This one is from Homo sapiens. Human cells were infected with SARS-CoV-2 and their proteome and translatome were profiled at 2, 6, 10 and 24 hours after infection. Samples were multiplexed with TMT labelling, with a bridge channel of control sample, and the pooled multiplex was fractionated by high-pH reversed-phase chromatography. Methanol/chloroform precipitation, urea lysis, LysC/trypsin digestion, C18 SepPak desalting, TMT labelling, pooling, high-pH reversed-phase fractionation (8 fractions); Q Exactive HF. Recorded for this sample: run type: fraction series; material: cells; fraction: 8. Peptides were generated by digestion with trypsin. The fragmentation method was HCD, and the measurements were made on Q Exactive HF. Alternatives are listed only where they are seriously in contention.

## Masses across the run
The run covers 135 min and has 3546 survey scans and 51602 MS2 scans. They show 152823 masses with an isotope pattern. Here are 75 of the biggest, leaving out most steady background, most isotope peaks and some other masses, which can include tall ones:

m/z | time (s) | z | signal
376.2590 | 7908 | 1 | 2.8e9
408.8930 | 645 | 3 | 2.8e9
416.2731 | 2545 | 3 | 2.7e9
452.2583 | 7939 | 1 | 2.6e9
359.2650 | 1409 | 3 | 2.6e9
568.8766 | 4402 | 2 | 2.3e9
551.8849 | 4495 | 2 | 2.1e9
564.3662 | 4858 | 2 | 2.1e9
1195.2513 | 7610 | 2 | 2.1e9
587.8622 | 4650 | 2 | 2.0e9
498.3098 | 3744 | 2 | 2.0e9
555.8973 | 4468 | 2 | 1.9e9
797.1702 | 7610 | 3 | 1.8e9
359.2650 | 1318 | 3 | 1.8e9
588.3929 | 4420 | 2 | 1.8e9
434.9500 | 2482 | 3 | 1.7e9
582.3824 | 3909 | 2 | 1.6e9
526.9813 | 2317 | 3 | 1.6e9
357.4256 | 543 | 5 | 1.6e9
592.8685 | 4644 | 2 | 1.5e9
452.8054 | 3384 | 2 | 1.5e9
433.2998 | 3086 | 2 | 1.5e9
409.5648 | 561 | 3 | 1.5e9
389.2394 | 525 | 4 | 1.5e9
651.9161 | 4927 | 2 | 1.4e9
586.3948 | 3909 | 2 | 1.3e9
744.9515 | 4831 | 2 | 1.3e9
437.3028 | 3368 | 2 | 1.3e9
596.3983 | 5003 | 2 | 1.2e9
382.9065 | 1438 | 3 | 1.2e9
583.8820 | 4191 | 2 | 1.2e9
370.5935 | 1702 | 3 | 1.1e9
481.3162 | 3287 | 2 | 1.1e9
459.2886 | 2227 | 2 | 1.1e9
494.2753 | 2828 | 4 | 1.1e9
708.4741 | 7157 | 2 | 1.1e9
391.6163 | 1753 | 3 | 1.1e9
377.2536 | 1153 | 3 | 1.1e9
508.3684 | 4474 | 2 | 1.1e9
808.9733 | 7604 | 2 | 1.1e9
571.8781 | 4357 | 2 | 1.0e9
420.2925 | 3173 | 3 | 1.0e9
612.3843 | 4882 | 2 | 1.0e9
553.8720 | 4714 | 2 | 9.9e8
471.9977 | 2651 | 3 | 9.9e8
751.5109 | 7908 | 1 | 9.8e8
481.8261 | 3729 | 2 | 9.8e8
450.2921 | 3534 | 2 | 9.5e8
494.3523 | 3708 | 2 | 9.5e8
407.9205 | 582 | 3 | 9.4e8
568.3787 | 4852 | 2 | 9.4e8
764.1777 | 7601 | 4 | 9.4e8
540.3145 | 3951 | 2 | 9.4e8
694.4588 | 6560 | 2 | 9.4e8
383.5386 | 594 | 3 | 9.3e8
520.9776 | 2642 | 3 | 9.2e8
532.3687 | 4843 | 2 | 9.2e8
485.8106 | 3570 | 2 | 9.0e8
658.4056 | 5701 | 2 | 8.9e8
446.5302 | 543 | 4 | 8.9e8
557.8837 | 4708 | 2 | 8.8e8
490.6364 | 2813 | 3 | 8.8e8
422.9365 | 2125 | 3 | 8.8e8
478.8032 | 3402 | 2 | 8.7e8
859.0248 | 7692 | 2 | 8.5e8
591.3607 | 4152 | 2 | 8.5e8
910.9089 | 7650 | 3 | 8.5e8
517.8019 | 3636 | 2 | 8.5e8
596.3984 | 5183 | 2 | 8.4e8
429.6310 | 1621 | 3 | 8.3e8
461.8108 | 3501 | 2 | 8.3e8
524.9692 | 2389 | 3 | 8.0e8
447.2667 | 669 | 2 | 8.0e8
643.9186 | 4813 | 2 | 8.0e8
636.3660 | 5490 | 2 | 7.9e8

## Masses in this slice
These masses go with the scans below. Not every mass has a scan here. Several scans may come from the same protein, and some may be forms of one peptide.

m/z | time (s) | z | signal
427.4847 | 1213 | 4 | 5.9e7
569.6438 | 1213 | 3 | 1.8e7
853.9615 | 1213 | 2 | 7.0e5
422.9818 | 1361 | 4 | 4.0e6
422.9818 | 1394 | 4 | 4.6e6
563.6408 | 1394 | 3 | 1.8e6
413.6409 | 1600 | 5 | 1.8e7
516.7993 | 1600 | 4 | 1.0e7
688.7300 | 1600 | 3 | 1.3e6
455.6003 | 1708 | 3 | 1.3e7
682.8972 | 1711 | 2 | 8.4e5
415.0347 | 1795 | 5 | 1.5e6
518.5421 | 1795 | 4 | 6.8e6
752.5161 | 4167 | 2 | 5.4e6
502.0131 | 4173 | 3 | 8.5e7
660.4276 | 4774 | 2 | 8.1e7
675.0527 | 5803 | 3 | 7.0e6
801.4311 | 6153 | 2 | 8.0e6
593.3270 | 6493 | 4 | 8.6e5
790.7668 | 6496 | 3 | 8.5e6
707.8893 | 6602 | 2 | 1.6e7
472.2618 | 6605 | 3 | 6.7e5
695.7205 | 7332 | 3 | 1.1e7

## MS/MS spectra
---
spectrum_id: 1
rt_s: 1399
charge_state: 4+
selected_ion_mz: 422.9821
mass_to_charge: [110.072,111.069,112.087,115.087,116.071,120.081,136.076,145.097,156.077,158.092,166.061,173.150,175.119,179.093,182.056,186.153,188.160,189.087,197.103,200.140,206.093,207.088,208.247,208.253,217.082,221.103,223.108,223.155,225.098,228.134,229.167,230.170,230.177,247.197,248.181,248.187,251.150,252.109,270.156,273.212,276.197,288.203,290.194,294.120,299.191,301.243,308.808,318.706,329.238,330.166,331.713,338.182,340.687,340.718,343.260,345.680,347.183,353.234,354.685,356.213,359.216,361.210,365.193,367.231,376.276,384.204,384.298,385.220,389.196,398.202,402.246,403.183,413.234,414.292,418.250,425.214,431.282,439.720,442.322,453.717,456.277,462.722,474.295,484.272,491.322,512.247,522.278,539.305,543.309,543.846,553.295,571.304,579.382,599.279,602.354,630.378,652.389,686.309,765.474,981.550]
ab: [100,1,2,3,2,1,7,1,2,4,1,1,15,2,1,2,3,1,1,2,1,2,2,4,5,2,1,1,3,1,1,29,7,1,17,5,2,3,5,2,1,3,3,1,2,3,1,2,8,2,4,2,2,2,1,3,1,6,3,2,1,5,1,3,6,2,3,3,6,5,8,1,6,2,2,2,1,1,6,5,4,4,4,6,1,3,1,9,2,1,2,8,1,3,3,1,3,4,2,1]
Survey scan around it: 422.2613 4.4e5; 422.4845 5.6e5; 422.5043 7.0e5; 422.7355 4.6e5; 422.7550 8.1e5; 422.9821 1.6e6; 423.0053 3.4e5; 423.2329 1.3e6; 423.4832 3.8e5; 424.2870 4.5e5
Fragment annotation: y1 +R 175.119, y2 +L 288.203, y3 +N 402.246, y4 +H 539.305, y4²⁺ 270.156, y5 +I 652.389, y6 +L 765.474, y8 +SE 981.550, b1 +[TMT6plex]-S[Dehydrated] 299.191, b2 +G 356.213, b3 +G 413.234, b4 +A 484.272, b5 +S 571.304, b6²⁺ +H 354.685, b7²⁺ +S 398.202, b8²⁺ +E 462.722, y1-NH3 158.092, y3-NH3 385.220, y4-NH3 522.278, b5-H2O 553.295, b6-H2O²⁺ 345.680, b7-H2O²⁺ 389.196, b8-H2O²⁺ 453.717, a4 456.277, a5 543.309, int(SE-CO) 189.087, int(SH-CO) 197.103, int(NL-CO) 200.140, int(SH-H2O) 207.088, int(SE) 217.082, int(IH-CO) 223.155, int(SH) 225.098, int(NL) 228.134, int(IH) 251.150, int(HN) 252.109, int(SEL) 330.166, int(IHN) 365.193, immonium H 110.072, immonium R-NH3 112.087, whole tag 230.170
Peptide matches:
- [TMT6plex]-S[Dehydrated]GGASHSELIHNLR (confidence 90%)

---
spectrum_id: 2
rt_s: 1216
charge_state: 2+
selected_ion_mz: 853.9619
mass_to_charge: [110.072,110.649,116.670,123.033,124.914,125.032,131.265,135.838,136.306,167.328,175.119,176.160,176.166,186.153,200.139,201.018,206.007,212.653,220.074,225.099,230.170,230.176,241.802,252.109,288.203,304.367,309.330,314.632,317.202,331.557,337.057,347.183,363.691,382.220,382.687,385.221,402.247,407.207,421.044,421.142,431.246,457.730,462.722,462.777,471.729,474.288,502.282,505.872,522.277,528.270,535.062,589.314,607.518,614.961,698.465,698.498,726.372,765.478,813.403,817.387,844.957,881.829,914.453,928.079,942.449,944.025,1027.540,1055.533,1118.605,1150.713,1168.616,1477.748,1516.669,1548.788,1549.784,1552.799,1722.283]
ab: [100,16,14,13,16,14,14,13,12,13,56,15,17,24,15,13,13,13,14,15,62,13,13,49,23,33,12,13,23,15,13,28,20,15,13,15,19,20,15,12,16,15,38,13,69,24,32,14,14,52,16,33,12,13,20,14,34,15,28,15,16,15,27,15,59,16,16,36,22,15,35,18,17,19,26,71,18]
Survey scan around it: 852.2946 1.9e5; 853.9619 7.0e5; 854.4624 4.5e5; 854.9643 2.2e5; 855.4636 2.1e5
Against scan 1, the neutral mass is about 18.01 Da heavier. Shared peaks include scan 1's y1, y2, y3 and y6. Moved by the same mass, divided by the ion's charge: scan 1's b1 to 317.202, b3 to 431.246, b4 to 502.282, b5 to 589.314, b7²⁺ to 407.207.
Fragment annotation: y1 +R 175.119, y2 +L 288.203, y3 +N 402.247, y6 +LIH 765.478, y9 +HSE 1118.605, b1 +[TMT6plex]-S 317.202, b3 +GG 431.246, b4 +A 502.282, b5 +S 589.314, b6 +H 726.372, b7 +S 813.403, b7²⁺ 407.207, b8 +E 942.449, b8²⁺ 471.729, b9 +L 1055.533, b9²⁺ 528.270, b10 +I 1168.616, y3-NH3 385.221, y4-NH3 522.277, b8-H2O²⁺ 462.722, a4 474.288, a8 914.453, a9 1027.540, precursor-H2O²⁺ 844.957, int(SH) 225.099, int(HN) 252.109, immonium H 110.072, whole tag 230.170
Peptide matches:
- [TMT6plex]-SGGASHSELIHNLR (confidence 99%)

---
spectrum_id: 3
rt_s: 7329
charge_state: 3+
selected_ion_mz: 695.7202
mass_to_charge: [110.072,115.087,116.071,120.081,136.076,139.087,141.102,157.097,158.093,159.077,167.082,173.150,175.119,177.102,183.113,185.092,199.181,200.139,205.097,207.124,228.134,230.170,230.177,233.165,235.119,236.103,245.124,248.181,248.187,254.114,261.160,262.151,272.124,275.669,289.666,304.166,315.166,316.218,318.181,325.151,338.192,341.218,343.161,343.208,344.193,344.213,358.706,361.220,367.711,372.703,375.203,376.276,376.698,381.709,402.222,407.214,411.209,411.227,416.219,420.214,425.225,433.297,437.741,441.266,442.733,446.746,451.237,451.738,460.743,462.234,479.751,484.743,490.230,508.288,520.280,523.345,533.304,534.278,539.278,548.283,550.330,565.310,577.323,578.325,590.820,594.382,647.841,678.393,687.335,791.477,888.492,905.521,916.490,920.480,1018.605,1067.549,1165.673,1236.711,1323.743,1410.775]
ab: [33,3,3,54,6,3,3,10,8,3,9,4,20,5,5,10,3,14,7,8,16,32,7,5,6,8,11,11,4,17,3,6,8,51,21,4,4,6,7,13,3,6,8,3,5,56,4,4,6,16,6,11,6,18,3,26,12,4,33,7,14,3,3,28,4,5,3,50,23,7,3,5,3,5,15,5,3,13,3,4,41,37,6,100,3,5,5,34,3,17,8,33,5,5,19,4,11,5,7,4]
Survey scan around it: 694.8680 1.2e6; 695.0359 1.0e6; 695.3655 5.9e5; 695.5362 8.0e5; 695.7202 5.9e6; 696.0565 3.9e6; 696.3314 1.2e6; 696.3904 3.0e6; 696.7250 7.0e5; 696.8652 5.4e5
Fragment annotation: y1 +R 175.119, y2 +S 262.151, y3 +V 361.220, y4 +F 508.288, y5 +G 565.310, y6 +I 678.393, y7 +L 791.477, y8 +N 905.521, y9 +L 1018.605, y10 +F 1165.673, y11 +A 1236.711, y12 +S 1323.743, y13 +S 1410.775, b1 +[TMT6plex]-N 344.213, b2 +P 441.266, b3 +H 578.325, b3²⁺ 289.666, b4²⁺ +P 338.192, b5²⁺ +S 381.709, b6²⁺ +S 425.225, b7 +A 920.480, b7²⁺ 460.743, b8 +F 1067.549, b8²⁺ 534.278, b9²⁺ +L 590.820, b10²⁺ +N 647.841, y1-NH3 158.093, y2-NH3 245.124, y3-H2O 343.208, y3-NH3 344.193, y5-NH3 548.283, y8-NH3 888.492, b5-H2O²⁺ 372.703, b6-H2O²⁺ 416.219, b7-H2O²⁺ 451.738, a1 316.218, a3 550.330, int(PS-CO) 157.097, int(SA) 159.077, int(PS-H2O) 167.082, int(GF-CO) 177.102, int(PS) 185.092, int(LN-CO) 200.139, int(GF) 205.097, int(PH-CO) 207.124, int(LN) 228.134, int(FL-CO) 233.165, int(PH) 235.119, int(PSS-H2O) 254.114, int(FL) 261.160, int(PSS) 272.124, int(GFV) 304.166, int(IGF) 318.181, int(LNL) 341.218, int(PSSA) 343.161, int(FLN) 375.203, int(PSSAF) 490.230, immonium H 110.072, immonium F 120.081, whole tag 230.170
Peptide matches:
- [TMT6plex]-NPHPSSAFLNLIGFVSR (confidence 99%)

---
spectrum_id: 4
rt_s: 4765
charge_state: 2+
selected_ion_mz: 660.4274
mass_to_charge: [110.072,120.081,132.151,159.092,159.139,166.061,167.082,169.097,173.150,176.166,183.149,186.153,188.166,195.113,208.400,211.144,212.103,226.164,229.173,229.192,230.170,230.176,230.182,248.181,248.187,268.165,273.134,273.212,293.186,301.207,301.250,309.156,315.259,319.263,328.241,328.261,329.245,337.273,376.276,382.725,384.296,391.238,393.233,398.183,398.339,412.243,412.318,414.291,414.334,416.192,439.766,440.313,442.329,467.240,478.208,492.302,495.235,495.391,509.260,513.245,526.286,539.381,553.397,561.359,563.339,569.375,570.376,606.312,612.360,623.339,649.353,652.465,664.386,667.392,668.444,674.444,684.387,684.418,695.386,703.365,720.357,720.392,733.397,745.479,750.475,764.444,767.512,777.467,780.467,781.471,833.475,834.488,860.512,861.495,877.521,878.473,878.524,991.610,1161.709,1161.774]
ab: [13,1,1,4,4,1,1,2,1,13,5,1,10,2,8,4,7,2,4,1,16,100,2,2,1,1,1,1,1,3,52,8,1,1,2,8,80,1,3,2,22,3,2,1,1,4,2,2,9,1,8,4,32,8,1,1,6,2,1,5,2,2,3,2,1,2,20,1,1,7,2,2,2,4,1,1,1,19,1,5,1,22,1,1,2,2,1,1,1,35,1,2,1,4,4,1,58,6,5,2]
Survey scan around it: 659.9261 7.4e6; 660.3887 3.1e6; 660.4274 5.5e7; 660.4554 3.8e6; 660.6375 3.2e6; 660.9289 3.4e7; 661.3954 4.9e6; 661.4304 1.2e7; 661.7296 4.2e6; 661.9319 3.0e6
Fragment annotation: y1 +K[TMT6plex] 376.276, y4 +IFN 750.475, y5 +Q 878.524, y5²⁺ 439.766, y6 +L 991.610, b1 +[TMT6plex]-V 329.245, b2 +L 442.329, b3 +Q 570.376, y5-NH3 861.495, a2 414.334, immonium F 120.081, whole tag 230.170
Peptide matches:
- [TMT6plex]-VLQIFNK[TMT6plex] (confidence 55%)
- none of these (confidence 45%)

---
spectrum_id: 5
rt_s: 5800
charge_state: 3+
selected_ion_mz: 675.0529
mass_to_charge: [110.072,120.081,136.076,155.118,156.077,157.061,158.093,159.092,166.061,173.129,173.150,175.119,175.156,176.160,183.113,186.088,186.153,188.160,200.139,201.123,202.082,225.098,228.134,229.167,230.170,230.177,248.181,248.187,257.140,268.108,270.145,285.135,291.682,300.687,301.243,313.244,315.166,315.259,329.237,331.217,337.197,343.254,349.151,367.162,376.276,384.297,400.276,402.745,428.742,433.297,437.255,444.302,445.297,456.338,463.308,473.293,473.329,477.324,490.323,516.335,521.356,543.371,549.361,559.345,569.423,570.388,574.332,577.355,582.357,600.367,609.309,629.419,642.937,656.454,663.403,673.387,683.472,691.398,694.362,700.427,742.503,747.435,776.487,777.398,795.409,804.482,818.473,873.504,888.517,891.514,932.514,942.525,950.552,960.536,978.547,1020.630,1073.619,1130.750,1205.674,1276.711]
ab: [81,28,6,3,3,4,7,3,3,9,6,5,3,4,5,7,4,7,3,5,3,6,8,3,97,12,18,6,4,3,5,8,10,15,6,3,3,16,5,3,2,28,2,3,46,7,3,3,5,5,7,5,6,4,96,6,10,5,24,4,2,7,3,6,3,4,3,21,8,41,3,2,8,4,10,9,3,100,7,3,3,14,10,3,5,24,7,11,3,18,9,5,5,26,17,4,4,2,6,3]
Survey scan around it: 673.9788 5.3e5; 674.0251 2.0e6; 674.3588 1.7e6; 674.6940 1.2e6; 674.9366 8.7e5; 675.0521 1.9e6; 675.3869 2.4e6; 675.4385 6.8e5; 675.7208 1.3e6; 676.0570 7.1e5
Fragment annotation: y1 +K[TMT6plex] 376.276, y2 +S 463.308, y3 +H 600.367, y3²⁺ 300.687, y4 +F 747.435, y5 +A 818.473, y6 +N 932.514, b1 +[TMT6plex]-I 343.254, b2 +F 490.323, b3 +S 577.355, b4 +N 691.398, b5 +I 804.482, b6 +S 891.514, b7 +S 978.547, b9 +IN 1205.674, b10 +A 1276.711, y2-H2O 445.297, y3-H2O 582.357, y3-H2O²⁺ 291.682, b3-H2O 559.345, b4-H2O 673.387, b6-H2O 873.504, b7-H2O 960.536, b8-H2O 1073.619, a1 315.259, a3 549.361, a4 663.403, a5 776.487, a7 950.552, int(NA-CO) 158.093, int(IS-CO) 173.129, int(IS-H2O) 183.113, int(NA) 186.088, int(NI-CO) 200.139, int(IS) 201.123, int(SN) 202.082, int(HS) 225.098, int(NI) 228.134, int(FH-CO) 257.140, int(FH) 285.135, int(SNI) 315.166, int(FSN) 349.151, immonium H 110.072, immonium F 120.081, whole tag 230.170
Peptide matches:
- [TMT6plex]-IFSNISSINAFHSK[TMT6plex] (confidence 99%)

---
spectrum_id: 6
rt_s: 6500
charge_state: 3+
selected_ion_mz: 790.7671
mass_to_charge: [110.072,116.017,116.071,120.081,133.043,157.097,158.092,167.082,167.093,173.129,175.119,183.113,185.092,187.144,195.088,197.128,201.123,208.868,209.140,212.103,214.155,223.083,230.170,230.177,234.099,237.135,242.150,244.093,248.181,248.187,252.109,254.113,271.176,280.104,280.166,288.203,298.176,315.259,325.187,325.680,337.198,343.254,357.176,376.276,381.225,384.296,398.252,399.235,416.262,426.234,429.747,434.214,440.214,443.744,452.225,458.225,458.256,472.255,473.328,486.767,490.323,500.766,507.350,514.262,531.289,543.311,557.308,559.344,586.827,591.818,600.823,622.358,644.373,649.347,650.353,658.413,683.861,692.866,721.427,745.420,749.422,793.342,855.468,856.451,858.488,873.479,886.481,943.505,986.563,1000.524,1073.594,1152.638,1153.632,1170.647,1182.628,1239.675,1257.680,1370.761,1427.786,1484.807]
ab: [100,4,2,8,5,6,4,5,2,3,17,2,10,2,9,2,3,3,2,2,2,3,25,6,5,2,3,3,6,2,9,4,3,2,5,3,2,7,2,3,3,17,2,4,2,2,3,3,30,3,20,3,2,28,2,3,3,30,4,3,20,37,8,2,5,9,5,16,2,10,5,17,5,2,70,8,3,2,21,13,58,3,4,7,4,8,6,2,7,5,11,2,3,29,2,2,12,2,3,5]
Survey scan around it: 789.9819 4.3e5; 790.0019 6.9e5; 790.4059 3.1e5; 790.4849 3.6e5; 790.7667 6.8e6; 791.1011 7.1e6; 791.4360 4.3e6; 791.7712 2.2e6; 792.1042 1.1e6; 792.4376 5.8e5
Fragment annotation: y1 +R 175.119, y2 +I 288.203, y3 +Q 416.262, y4 +D 531.289, y5 +L 644.373, y6 +T 745.420, y7 +Q 873.479, y8 +I 986.563, y9 +S 1073.594, y10 +P 1170.647, y11 +S 1257.680, y12 +L 1370.761, y13 +G 1427.786, y14 +G 1484.807, b1 +[TMT6plex]-I 343.254, b2 +F 490.323, b3 +C[Carbamidomethyl] 650.353, b4 +V 749.422, b5 +H 886.481, b5²⁺ 443.744, b6 +G 943.505, b6²⁺ 472.255, b7 +G 1000.524, b7²⁺ 500.766, b8²⁺ +L 557.308, b9²⁺ +S 600.823, b10²⁺ +P 649.347, b11²⁺ +S 692.866, y1-NH3 158.092, y2-NH3 271.176, y3-H2O 398.252, y3-NH3 399.235, y4-NH3 514.262, y7-H2O 855.468, y7-NH3 856.451, y10-H2O 1152.638, y10-NH3 1153.632, y11-H2O 1239.675, b9-H2O 1182.628, b9-H2O²⁺ 591.818, b11-H2O²⁺ 683.861, a1 315.259, a3 622.358, a4 721.427, a5 858.488, int(SP-CO) 157.097, int(SP-H2O) 167.082, int(HG-CO) 167.093, int(LS-CO) 173.129, int(LS-H2O) 183.113, int(SP) 185.092, int(HG) 195.088, int(LS) 201.123, int(VH-CO) 209.140, int(IQ-CO) 214.155, int(VH) 237.135, int(IQ) 242.150, int(DQ) 244.093, int(HGG) 252.109, int(LSP-H2O) 280.166, int(LSP) 298.176, int(LDQ) 357.176, int(PSIQ) 426.234, int(QTLD) 458.225, immonium H 110.072, immonium F 120.081, immonium C(cam) 133.043, whole tag 230.170
Peptide matches:
- [TMT6plex]-IFC[Carbamidomethyl]VHGGLSPSIQTLDQIR (confidence 99%)

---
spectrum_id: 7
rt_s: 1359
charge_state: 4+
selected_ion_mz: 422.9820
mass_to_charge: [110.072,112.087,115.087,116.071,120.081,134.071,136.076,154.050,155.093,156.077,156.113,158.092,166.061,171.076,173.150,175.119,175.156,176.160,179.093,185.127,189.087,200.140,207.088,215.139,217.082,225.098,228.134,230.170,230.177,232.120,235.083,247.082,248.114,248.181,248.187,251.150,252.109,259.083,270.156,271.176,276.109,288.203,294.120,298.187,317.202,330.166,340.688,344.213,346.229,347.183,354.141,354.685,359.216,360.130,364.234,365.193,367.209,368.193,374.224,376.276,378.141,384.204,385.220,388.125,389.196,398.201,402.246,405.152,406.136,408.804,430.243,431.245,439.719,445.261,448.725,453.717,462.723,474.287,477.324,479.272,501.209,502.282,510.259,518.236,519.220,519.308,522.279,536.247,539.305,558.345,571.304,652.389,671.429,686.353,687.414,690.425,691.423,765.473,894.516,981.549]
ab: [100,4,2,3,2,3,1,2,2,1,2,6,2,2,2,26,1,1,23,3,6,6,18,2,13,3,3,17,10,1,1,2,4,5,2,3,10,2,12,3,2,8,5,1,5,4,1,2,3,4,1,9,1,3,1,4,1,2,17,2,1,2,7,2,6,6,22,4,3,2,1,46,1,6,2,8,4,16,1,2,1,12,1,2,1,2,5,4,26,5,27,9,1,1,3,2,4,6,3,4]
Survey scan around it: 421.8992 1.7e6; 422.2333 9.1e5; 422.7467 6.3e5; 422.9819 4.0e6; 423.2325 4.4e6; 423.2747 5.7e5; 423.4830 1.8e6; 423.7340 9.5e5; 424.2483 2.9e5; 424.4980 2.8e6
The same precursor as scan 1. A modification may sit on another residue here, which would move the fragments between the two sites. The peaks in common include scan 1's y1, y2, y3, y4, y4²⁺, y5, y6 and y8.
Fragment annotation: y1 +R 175.119, y2 +L 288.203, y3 +N 402.246, y4 +H 539.305, y4²⁺ 270.156, y5 +I 652.389, y6 +L 765.473, y7 +E 894.516, y8 +S 981.549, b1 +[TMT6plex]-S 317.202, b2 +G 374.224, b3 +G 431.245, b4 +A 502.282, b5 +S[Dehydrated] 571.304, b6²⁺ +H 354.685, b7²⁺ +S 398.201, b8²⁺ +E 462.723, y1-NH3 158.092, y2-NH3 271.176, y3-NH3 385.220, y4-NH3 522.279, b7-H2O²⁺ 389.196, b8-H2O²⁺ 453.717, b9-H2O²⁺ 510.259, a2 346.229, a4 474.287, int(S[Dehydrated]H-CO) 179.093, int(SE-CO) 189.087, int(NL-CO) 200.140, int(S[Dehydrated]H) 207.088, int(SE) 217.082, int(HS) 225.098, int(NL) 228.134, int(IH) 251.150, int(HN) 252.109, int(S[Dehydrated]HS-H2O) 276.109, int(S[Dehydrated]HS) 294.120, int(SEL) 330.166, int(HSE) 354.141, int(LIH) 364.234, int(IHN) 365.193, immonium H 110.072, immonium R-NH3 112.087, whole tag 230.170
Peptide matches:
- [TMT6plex]-SGGAS[Dehydrated]HSELIHNLR (confidence 90%)

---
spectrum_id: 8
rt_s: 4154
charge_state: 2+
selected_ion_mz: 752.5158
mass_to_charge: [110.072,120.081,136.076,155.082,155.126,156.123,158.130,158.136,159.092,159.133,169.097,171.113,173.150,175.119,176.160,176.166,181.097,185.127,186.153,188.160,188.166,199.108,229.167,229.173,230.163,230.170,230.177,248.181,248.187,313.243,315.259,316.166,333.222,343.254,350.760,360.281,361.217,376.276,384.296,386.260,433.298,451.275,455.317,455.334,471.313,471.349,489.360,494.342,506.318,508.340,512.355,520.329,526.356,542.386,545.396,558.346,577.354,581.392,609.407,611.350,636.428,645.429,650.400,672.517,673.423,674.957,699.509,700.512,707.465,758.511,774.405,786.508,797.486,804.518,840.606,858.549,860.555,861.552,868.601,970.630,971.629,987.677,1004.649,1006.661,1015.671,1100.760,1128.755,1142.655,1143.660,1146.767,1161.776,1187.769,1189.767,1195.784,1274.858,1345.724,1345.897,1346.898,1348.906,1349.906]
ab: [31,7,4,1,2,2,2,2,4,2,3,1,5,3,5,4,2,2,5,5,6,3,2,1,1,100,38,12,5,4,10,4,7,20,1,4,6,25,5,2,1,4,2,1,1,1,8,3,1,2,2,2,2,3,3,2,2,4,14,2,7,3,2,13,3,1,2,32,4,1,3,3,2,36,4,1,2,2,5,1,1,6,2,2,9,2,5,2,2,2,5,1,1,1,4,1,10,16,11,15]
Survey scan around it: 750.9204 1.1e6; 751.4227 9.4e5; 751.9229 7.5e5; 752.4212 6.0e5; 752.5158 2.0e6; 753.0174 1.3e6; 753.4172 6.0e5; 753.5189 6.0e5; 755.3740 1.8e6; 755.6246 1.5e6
Fragment annotation: y1 +K[TMT6plex] 376.276, y2 +I 489.360, y3 +F 636.428, y4 +A 707.465, y5 +P 804.518, y6 +K[TMT6plex] 1161.776, y6²⁺ 581.392, b1 +[TMT6plex]-L 343.254, b2 +K[TMT6plex] 700.512, b4 +PA 868.601, b5 +F 1015.671, b5²⁺ 508.340, b6 +I 1128.755, y2-H2O 471.349, a1 315.259, a2 672.517, a4 840.606, a5 987.677, a6 1100.760, int(PAF) 316.166, int(K[TMT6plex]PA) 526.356, int(K[TMT6plex]PAF) 673.423, immonium F 120.081, whole tag 230.170
Peptide matches:
- [TMT6plex]-LK[TMT6plex]PAFIK[TMT6plex] (confidence 85%)
- none of these (confidence 15%)

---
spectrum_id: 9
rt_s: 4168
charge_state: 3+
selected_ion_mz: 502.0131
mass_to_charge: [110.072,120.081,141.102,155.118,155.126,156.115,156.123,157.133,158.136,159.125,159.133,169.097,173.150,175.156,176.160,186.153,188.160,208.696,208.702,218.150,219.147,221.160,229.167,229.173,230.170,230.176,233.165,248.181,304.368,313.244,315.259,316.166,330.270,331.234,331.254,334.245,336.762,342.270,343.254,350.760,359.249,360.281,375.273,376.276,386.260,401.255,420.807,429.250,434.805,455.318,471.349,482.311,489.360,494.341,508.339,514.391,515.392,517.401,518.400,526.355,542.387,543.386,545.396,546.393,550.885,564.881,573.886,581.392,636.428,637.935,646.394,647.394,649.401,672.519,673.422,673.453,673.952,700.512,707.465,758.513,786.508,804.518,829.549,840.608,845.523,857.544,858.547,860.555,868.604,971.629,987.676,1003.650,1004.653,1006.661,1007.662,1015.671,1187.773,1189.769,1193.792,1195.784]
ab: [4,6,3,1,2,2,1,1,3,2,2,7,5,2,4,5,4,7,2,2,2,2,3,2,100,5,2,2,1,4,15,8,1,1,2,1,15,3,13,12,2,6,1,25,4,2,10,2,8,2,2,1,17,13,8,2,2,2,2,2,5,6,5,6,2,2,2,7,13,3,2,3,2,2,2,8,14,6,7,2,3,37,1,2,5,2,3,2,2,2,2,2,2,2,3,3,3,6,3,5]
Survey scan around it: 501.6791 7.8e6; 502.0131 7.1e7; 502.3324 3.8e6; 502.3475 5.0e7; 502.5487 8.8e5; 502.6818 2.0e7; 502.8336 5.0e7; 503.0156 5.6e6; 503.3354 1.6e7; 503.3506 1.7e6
Same neutral mass as scan 8, at another charge and at about the same time. Shared peaks include that scan's b5, b5²⁺, y1, y2, y3, y4, y5 and y6²⁺.
Fragment annotation: y1 +K[TMT6plex] 376.276, y2 +I 489.360, y3 +F 636.428, y4 +A 707.465, y5 +P 804.518, y6²⁺ +K[TMT6plex] 581.392, b1 +[TMT6plex]-L 343.254, b2 +K[TMT6plex] 700.512, b2²⁺ 350.760, b4 +PA 868.604, b4²⁺ 434.805, b5 +F 1015.671, b5²⁺ 508.339, b6²⁺ +I 564.881, y1-NH3 359.249, y2-H2O 471.349, a1 315.259, a2 672.519, a4 840.608, a5 987.676, int(PAF) 316.166, int(PAFI) 429.250, int(K[TMT6plex]PA) 526.355, int(K[TMT6plex]PAF) 673.422, immonium F 120.081, whole tag 230.170
Peptide matches:
- [TMT6plex]-LK[TMT6plex]PAFIK[TMT6plex] (confidence 90%)

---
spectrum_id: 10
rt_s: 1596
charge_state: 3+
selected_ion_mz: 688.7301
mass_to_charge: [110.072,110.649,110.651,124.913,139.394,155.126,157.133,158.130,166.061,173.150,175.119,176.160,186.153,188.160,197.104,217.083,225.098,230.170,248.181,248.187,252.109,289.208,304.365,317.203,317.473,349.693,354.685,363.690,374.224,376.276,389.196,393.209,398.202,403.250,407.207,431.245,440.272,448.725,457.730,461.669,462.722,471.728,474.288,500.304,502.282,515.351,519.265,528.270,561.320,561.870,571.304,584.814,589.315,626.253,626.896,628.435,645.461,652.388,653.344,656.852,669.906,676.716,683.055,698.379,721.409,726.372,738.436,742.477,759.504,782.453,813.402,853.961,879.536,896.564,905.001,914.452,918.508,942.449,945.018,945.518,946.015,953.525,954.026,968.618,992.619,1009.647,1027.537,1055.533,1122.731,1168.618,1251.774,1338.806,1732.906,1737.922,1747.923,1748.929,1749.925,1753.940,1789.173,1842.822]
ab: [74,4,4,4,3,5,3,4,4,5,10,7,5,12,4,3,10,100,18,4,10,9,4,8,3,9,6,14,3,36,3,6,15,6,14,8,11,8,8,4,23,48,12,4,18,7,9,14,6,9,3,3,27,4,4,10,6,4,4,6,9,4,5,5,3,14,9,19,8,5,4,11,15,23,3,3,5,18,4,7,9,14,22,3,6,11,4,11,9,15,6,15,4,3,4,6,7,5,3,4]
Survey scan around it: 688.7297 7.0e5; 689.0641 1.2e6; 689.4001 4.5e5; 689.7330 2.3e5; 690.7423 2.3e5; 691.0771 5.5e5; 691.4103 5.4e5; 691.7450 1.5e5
Compared with scan 2, this peptide measures about 357.26 Da heavier. Shared peaks include that scan's b6, b7, b7²⁺, b8, b8²⁺, b9, b9²⁺ and b10. Shifted by that mass: that scan's y2 to 645.461 (y3 here), y3 to 759.504 (y4 here), y6 to 1122.731 (y7 here).
Fragment annotation: y1 +K[TMT6plex] 376.276, y3 +LR 645.461, y4 +N 759.504, y5 +H 896.564, y6 +I 1009.647, y7 +L 1122.731, y7²⁺ 561.870, y8 +E 1251.774, y9 +S 1338.806, y9²⁺ 669.906, y10²⁺ +H 738.436, b1 +[TMT6plex]-S 317.203, b2 +G 374.224, b3 +G 431.245, b4 +A 502.282, b5 +S 589.315, b6 +H 726.372, b6²⁺ 363.690, b7 +S 813.402, b7²⁺ 407.207, b8 +E 942.449, b8²⁺ 471.728, b9 +L 1055.533, b9²⁺ 528.270, b10 +I 1168.618, b10²⁺ 584.814, b11²⁺ +H 653.344, y2-NH3 515.351, y3-NH3 628.435, y4-NH3 742.477, y5-NH3 879.536, y5-NH3²⁺ 440.272, y6-NH3 992.619, b5-H2O 571.304, b6-H2O²⁺ 354.685, b7-H2O²⁺ 398.202, b8-H2O²⁺ 462.722, b9-H2O²⁺ 519.265, a1 289.208, a3 403.250, a4 474.288, a5 561.320, a6 698.379, a8 914.452, a9 1027.537, precursor-NH3³⁺ 683.055, int(SH-CO) 197.104, int(SE) 217.083, int(SH) 225.098, int(HN) 252.109, immonium H 110.072, whole tag 230.170
Peptide matches:
- [TMT6plex]-SGGASHSELIHNLRK[TMT6plex] (confidence 99%)

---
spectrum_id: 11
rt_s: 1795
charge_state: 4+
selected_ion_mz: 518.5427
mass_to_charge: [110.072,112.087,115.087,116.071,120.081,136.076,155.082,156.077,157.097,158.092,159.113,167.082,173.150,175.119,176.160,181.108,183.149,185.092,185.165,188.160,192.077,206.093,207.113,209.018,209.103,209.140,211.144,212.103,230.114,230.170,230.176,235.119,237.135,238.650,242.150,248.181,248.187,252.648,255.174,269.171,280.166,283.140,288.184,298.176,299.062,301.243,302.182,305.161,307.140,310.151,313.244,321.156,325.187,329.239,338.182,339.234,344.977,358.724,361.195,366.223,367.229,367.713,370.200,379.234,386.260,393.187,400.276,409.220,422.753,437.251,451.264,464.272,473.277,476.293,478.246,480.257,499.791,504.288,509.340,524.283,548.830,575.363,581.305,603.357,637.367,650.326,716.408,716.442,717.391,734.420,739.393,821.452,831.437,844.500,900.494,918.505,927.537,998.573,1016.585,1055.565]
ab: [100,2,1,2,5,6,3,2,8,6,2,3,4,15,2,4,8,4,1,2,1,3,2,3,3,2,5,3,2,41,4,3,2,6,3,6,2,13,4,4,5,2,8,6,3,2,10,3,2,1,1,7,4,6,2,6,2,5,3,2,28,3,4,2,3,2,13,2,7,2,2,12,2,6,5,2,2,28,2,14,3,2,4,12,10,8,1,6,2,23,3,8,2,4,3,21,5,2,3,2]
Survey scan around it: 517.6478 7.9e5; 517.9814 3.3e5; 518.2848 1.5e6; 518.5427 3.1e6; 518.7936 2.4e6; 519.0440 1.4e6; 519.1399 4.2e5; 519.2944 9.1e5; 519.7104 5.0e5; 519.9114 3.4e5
Fragment annotation: y1 +R 175.119, y2 +Y 338.182, y3 +V 437.251, y4 +S 524.283, y5 +L 637.367, y6 +P 734.420, y6²⁺ 367.713, y7 +S 821.452, y8 +P 918.505, y9 +H 1055.565, b1 +[TMT6plex]-H 367.229, b2 +H 504.288, b2²⁺ 252.648, b3 +V 603.357, b3²⁺ 302.182, b4 +L 716.442, b4²⁺ 358.724, b5 +Q 844.500, b5²⁺ 422.753, b6²⁺ +T 473.277, b7 +A 1016.585, y1-NH3 158.092, y2-NH3 321.156, y6-H2O 716.408, y6-NH3 717.391, y8-H2O 900.494, b6-H2O 927.537, b6-H2O²⁺ 464.272, b7-H2O 998.573, b7-H2O²⁺ 499.791, a1 339.234, a2 476.293, a3 575.363, int(PS-CO) 157.097, int(PS-H2O) 167.082, int(AH-CO) 181.108, int(PL-CO) 183.149, int(PS) 185.092, int(AH) 209.103, int(HV-CO) 209.140, int(PL) 211.144, int(QT-H2O) 212.103, int(QT) 230.114, int(HP) 235.119, int(HV) 237.135, int(LQ) 242.150, int(SPL-H2O) 280.166, int(SPL) 298.176, int(TAH) 310.151, int(AHPS) 393.187, immonium H 110.072, immonium R-NH3 112.087, immonium Y 136.076, whole tag 230.170
Peptide matches:
- [TMT6plex]-HHVLQTAHPSPLSVYR (confidence 99%)

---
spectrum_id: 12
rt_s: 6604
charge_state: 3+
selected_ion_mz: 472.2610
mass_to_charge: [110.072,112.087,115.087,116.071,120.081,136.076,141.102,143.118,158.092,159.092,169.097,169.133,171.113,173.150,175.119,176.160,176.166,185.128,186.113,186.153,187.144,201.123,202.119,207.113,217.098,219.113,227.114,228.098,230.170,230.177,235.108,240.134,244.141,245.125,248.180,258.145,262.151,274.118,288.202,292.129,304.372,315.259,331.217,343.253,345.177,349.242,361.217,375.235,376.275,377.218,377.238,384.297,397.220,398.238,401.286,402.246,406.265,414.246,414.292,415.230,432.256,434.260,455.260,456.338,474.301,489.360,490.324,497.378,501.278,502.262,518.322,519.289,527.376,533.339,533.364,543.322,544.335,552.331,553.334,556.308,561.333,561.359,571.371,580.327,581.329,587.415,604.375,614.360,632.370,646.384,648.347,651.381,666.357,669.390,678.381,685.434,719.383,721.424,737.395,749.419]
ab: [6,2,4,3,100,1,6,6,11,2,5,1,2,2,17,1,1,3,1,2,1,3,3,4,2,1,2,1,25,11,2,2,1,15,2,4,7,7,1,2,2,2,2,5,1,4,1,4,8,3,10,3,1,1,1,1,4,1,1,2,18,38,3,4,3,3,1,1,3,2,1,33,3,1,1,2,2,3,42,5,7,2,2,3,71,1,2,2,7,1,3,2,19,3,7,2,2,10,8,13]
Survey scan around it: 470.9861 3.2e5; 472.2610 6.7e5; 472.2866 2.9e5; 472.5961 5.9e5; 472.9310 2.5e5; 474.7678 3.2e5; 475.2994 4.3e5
Fragment annotation: y1 +R 175.119, y2 +S 262.151, y3 +I 375.235, y4 +G 432.256, y5 +S 519.289, y6 +F 666.357, y7 +A 737.395, b1 +[TMT6plex]-F 377.238, b2 +G 434.260, b3 +F 581.329, b4 +P 678.381, b5 +A 749.419, y1-NH3 158.092, y2-H2O 244.141, y2-NH3 245.125, y4-H2O 414.246, y4-NH3 415.230, y5-H2O 501.278, y5-NH3 502.262, y6-H2O 648.347, y7-H2O 719.383, a1 349.242, a2 406.265, a3 553.334, a5 721.424, int(PA-CO) 141.102, int(GI-CO) 143.118, int(PA) 169.097, int(GI) 171.113, int(IS) 201.123, int(FS-CO) 207.113, int(FS-H2O) 217.098, int(AF) 219.113, int(FS) 235.108, int(SGI-H2O) 240.134, int(SGI) 258.145, int(FSG-H2O) 274.118, int(FSG) 292.129, int(SGIS) 345.177, immonium R-NH3 112.087, immonium F 120.081, whole tag 230.170
Peptide matches:
- [TMT6plex]-FGFPAFSGISR (confidence 99%)

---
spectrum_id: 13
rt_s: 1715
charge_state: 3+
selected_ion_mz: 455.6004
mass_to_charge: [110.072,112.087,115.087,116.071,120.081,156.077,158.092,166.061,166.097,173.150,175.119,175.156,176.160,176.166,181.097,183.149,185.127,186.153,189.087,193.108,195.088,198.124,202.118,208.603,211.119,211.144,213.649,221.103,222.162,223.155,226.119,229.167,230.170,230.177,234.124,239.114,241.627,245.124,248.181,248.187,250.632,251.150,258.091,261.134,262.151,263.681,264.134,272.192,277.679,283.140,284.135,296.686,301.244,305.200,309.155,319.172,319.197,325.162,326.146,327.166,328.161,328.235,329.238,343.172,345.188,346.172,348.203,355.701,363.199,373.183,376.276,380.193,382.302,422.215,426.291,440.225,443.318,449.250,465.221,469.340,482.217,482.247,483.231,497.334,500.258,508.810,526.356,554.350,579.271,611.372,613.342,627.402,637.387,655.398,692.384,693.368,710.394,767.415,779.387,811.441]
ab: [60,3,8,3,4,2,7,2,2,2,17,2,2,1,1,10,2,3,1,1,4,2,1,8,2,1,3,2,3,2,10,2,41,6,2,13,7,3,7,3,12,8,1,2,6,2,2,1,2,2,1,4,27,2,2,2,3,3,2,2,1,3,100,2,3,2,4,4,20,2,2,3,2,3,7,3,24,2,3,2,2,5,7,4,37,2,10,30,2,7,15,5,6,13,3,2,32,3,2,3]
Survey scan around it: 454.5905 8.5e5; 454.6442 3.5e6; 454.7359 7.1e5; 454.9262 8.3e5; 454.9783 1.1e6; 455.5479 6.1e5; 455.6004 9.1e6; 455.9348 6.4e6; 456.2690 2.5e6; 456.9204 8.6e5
Fragment annotation: y1 +R 175.119, y2 +S 262.151, y3 +T 363.199, y4 +H 500.258, y4²⁺ 250.632, y5 +L 613.342, y6 +P 710.394, y6²⁺ 355.701, y7 +T 811.441, b1 +[TMT6plex]-V 329.238, b2 +P 426.291, b3 +Q 554.350, b4 +T 655.398, y1-NH3 158.092, y2-NH3 245.124, y3-H2O 345.188, y3-NH3 346.172, y4-H2O 482.247, y4-NH3 483.231, y4-H2O²⁺ 241.627, y6-H2O 692.384, y6-NH3 693.368, b4-H2O 637.387, a1 301.244, a3 526.356, a4 627.402, int(PL-CO) 183.149, int(TS) 189.087, int(PQ-CO) 198.124, int(HT-CO) 211.119, int(PL) 211.144, int(HT-H2O) 221.103, int(LH-CO) 223.155, int(PQ) 226.119, int(HT) 239.114, int(LH) 251.150, int(PQT-H2O) 309.155, int(HTS) 326.146, int(PQT) 327.166, int(PLH) 348.203, int(TPLH) 449.250, immonium H 110.072, immonium R-NH3 112.087, whole tag 230.170
Peptide matches:
- [TMT6plex]-VPQTPLHTSR (confidence 99%)

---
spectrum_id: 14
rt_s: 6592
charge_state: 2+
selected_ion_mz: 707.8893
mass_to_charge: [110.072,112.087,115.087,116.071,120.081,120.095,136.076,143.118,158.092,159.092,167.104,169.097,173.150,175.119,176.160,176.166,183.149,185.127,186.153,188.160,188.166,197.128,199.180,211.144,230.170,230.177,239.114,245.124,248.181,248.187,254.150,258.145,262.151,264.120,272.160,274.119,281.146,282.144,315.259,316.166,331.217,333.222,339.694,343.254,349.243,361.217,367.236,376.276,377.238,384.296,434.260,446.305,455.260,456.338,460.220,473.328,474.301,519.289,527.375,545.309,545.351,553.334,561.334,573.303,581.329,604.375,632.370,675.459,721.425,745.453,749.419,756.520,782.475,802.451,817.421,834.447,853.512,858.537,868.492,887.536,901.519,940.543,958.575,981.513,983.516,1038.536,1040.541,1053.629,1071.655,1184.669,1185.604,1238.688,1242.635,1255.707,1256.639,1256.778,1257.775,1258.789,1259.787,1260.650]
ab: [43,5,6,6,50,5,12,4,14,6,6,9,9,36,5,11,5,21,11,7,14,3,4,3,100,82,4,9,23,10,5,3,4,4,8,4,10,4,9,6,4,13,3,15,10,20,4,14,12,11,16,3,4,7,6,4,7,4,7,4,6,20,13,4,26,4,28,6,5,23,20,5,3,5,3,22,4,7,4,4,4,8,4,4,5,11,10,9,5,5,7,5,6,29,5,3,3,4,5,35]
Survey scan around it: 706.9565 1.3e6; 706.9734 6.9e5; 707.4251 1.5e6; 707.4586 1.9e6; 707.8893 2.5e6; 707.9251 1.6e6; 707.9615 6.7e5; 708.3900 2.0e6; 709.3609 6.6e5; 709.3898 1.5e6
Same neutral mass as scan 12, at another charge and at about the same time. Shared peaks include that scan's b1, b2, b3, b5, y1, y2 and y5.
Fragment annotation: y1 +R 175.119, y2 +S 262.151, y5 +SGI 519.289, y8 +PAF 834.447, y9 +F 981.513, y10 +G 1038.536, b1 +[TMT6plex]-F 377.238, b2 +G 434.260, b3 +F 581.329, b5 +PA 749.419, b7 +FS 983.516, b8 +G 1040.541, y1-NH3 158.092, y2-NH3 245.124, y8-NH3 817.421, a1 349.243, a3 553.334, a5 721.425, int(SGI) 258.145, int(FPA) 316.166, int(PAFSG) 460.220, int(PAFSGI) 573.303, immonium R-NH3 112.087, immonium F 120.081, whole tag 230.170
Peptide matches:
- [TMT6plex]-FGFPAFSGISR (confidence 99%)

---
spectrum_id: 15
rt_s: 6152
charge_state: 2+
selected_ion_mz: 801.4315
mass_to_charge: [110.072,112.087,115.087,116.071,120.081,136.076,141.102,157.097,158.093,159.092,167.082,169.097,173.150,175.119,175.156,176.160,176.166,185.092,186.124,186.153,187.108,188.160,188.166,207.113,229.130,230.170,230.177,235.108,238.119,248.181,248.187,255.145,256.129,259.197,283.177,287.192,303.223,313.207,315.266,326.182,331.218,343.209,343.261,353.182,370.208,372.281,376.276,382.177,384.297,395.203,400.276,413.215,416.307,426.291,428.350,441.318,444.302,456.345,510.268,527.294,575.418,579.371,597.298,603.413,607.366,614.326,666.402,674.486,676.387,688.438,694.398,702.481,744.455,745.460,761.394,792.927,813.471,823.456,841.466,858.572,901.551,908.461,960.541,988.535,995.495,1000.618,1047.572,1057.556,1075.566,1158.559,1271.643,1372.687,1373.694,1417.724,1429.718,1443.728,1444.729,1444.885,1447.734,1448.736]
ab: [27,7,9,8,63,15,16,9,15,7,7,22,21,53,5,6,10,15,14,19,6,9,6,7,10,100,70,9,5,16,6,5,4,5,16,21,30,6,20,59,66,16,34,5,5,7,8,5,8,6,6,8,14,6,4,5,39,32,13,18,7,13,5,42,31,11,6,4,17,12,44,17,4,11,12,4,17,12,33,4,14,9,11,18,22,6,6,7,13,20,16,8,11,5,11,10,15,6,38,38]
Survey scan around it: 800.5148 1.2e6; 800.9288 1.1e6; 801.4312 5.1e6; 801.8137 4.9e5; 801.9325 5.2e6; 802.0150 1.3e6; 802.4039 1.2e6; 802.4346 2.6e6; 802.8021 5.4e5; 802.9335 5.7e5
Fragment annotation: y1 +R 175.119, y3 +PA 343.209, y5 +PS 527.294, y6 +S 614.326, y7 +F 761.394, y8 +F 908.461, y9 +S 995.495, y10 +Y 1158.559, y11 +L 1271.643, b1 +[TMT6plex]-T 331.218, b2 +L 444.302, b3 +Y 607.366, b4 +S 694.398, b5 +F 841.466, b6 +F 988.535, b7 +S 1075.566, y1-NH3 158.093, y2-NH3 229.130, y3-NH3 326.182, y4-NH3 413.215, y5-NH3 510.268, y6-NH3 597.298, b2-H2O 426.291, b4-H2O 676.387, b5-H2O 823.456, b7-H2O 1057.556, a1 303.223, a2 416.307, a3 579.371, a4 666.402, a5 813.471, a6 960.541, a7 1047.572, int(PA-CO) 141.102, int(SP-CO) 157.097, int(SP-H2O) 167.082, int(PA) 169.097, int(SP) 185.092, int(SF-CO) 207.113, int(SF) 235.108, int(SPA-H2O) 238.119, int(SPA) 256.129, int(PSPA) 353.182, int(SFF) 382.177, immonium R-NH3 112.087, immonium F 120.081, immonium Y 136.076, whole tag 230.170
Peptide matches:
- [TMT6plex]-TLYSFFSPSPAR (confidence 99%)

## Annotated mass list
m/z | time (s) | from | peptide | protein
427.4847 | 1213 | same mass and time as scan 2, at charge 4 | [TMT6plex]-SGGASHSELIHNLR | PCMT1
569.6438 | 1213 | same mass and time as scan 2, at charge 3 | [TMT6plex]-SGGASHSELIHNLR | PCMT1
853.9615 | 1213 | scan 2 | [TMT6plex]-SGGASHSELIHNLR | PCMT1
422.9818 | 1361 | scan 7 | [TMT6plex]-SGGAS[Dehydrated]HSELIHNLR | PCMT1
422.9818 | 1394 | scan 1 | [TMT6plex]-S[Dehydrated]GGASHSELIHNLR | PCMT1
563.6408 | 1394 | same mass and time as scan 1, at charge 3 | [TMT6plex]-S[Dehydrated]GGASHSELIHNLR | PCMT1
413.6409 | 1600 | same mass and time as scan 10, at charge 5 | [TMT6plex]-SGGASHSELIHNLRK[TMT6plex] | PCMT1
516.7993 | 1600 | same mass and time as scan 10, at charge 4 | [TMT6plex]-SGGASHSELIHNLRK[TMT6plex] | PCMT1
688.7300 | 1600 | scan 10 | [TMT6plex]-SGGASHSELIHNLRK[TMT6plex] | PCMT1
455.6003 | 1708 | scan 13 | [TMT6plex]-VPQTPLHTSR | MAPKAPK2
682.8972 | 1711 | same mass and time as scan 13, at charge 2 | [TMT6plex]-VPQTPLHTSR | MAPKAPK2
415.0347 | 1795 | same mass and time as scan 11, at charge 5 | [TMT6plex]-HHVLQTAHPSPLSVYR | UNG
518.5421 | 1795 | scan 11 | [TMT6plex]-HHVLQTAHPSPLSVYR | UNG
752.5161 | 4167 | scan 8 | [TMT6plex]-LK[TMT6plex]PAFIK[TMT6plex] | -
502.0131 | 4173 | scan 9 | [TMT6plex]-LK[TMT6plex]PAFIK[TMT6plex] | -
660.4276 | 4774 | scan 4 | [TMT6plex]-VLQIFNK[TMT6plex] (uncertain) | MAPKAPK2, if the peptide is right
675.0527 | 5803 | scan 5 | [TMT6plex]-IFSNISSINAFHSK[TMT6plex] | FGD4
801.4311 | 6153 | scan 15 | [TMT6plex]-TLYSFFSPSPAR | UNG
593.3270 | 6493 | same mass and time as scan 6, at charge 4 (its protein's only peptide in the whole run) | [TMT6plex]-IFC[Carbamidomethyl]VHGGLSPSIQTLDQIR | PPP4C (rests on one peptide)
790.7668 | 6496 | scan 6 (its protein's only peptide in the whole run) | [TMT6plex]-IFC[Carbamidomethyl]VHGGLSPSIQTLDQIR | PPP4C (rests on one peptide)
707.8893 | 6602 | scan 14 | [TMT6plex]-FGFPAFSGISR | BLVRA
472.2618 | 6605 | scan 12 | [TMT6plex]-FGFPAFSGISR | BLVRA
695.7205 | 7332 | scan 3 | [TMT6plex]-NPHPSSAFLNLIGFVSR | BLVRA

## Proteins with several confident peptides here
- Scans 1, 2, 7 and 10: 2 peptides of Protein-L-isoaspartate(D-aspartate) O-methyltransferase (PCMT1, P22061). These scans cover residues 5-19 of its 227 residues.
- Scans 3, 12 and 14: 2 peptides of Biliverdin reductase A (BLVRA, P53004). These scans cover residues 29-45 and 162-172 of its 296 residues.
- Scans 11 and 15: 2 peptides of Uracil-DNA glycosylase (UNG, P13051). These scans cover residues 6-17 and 270-285 of its 313 residues.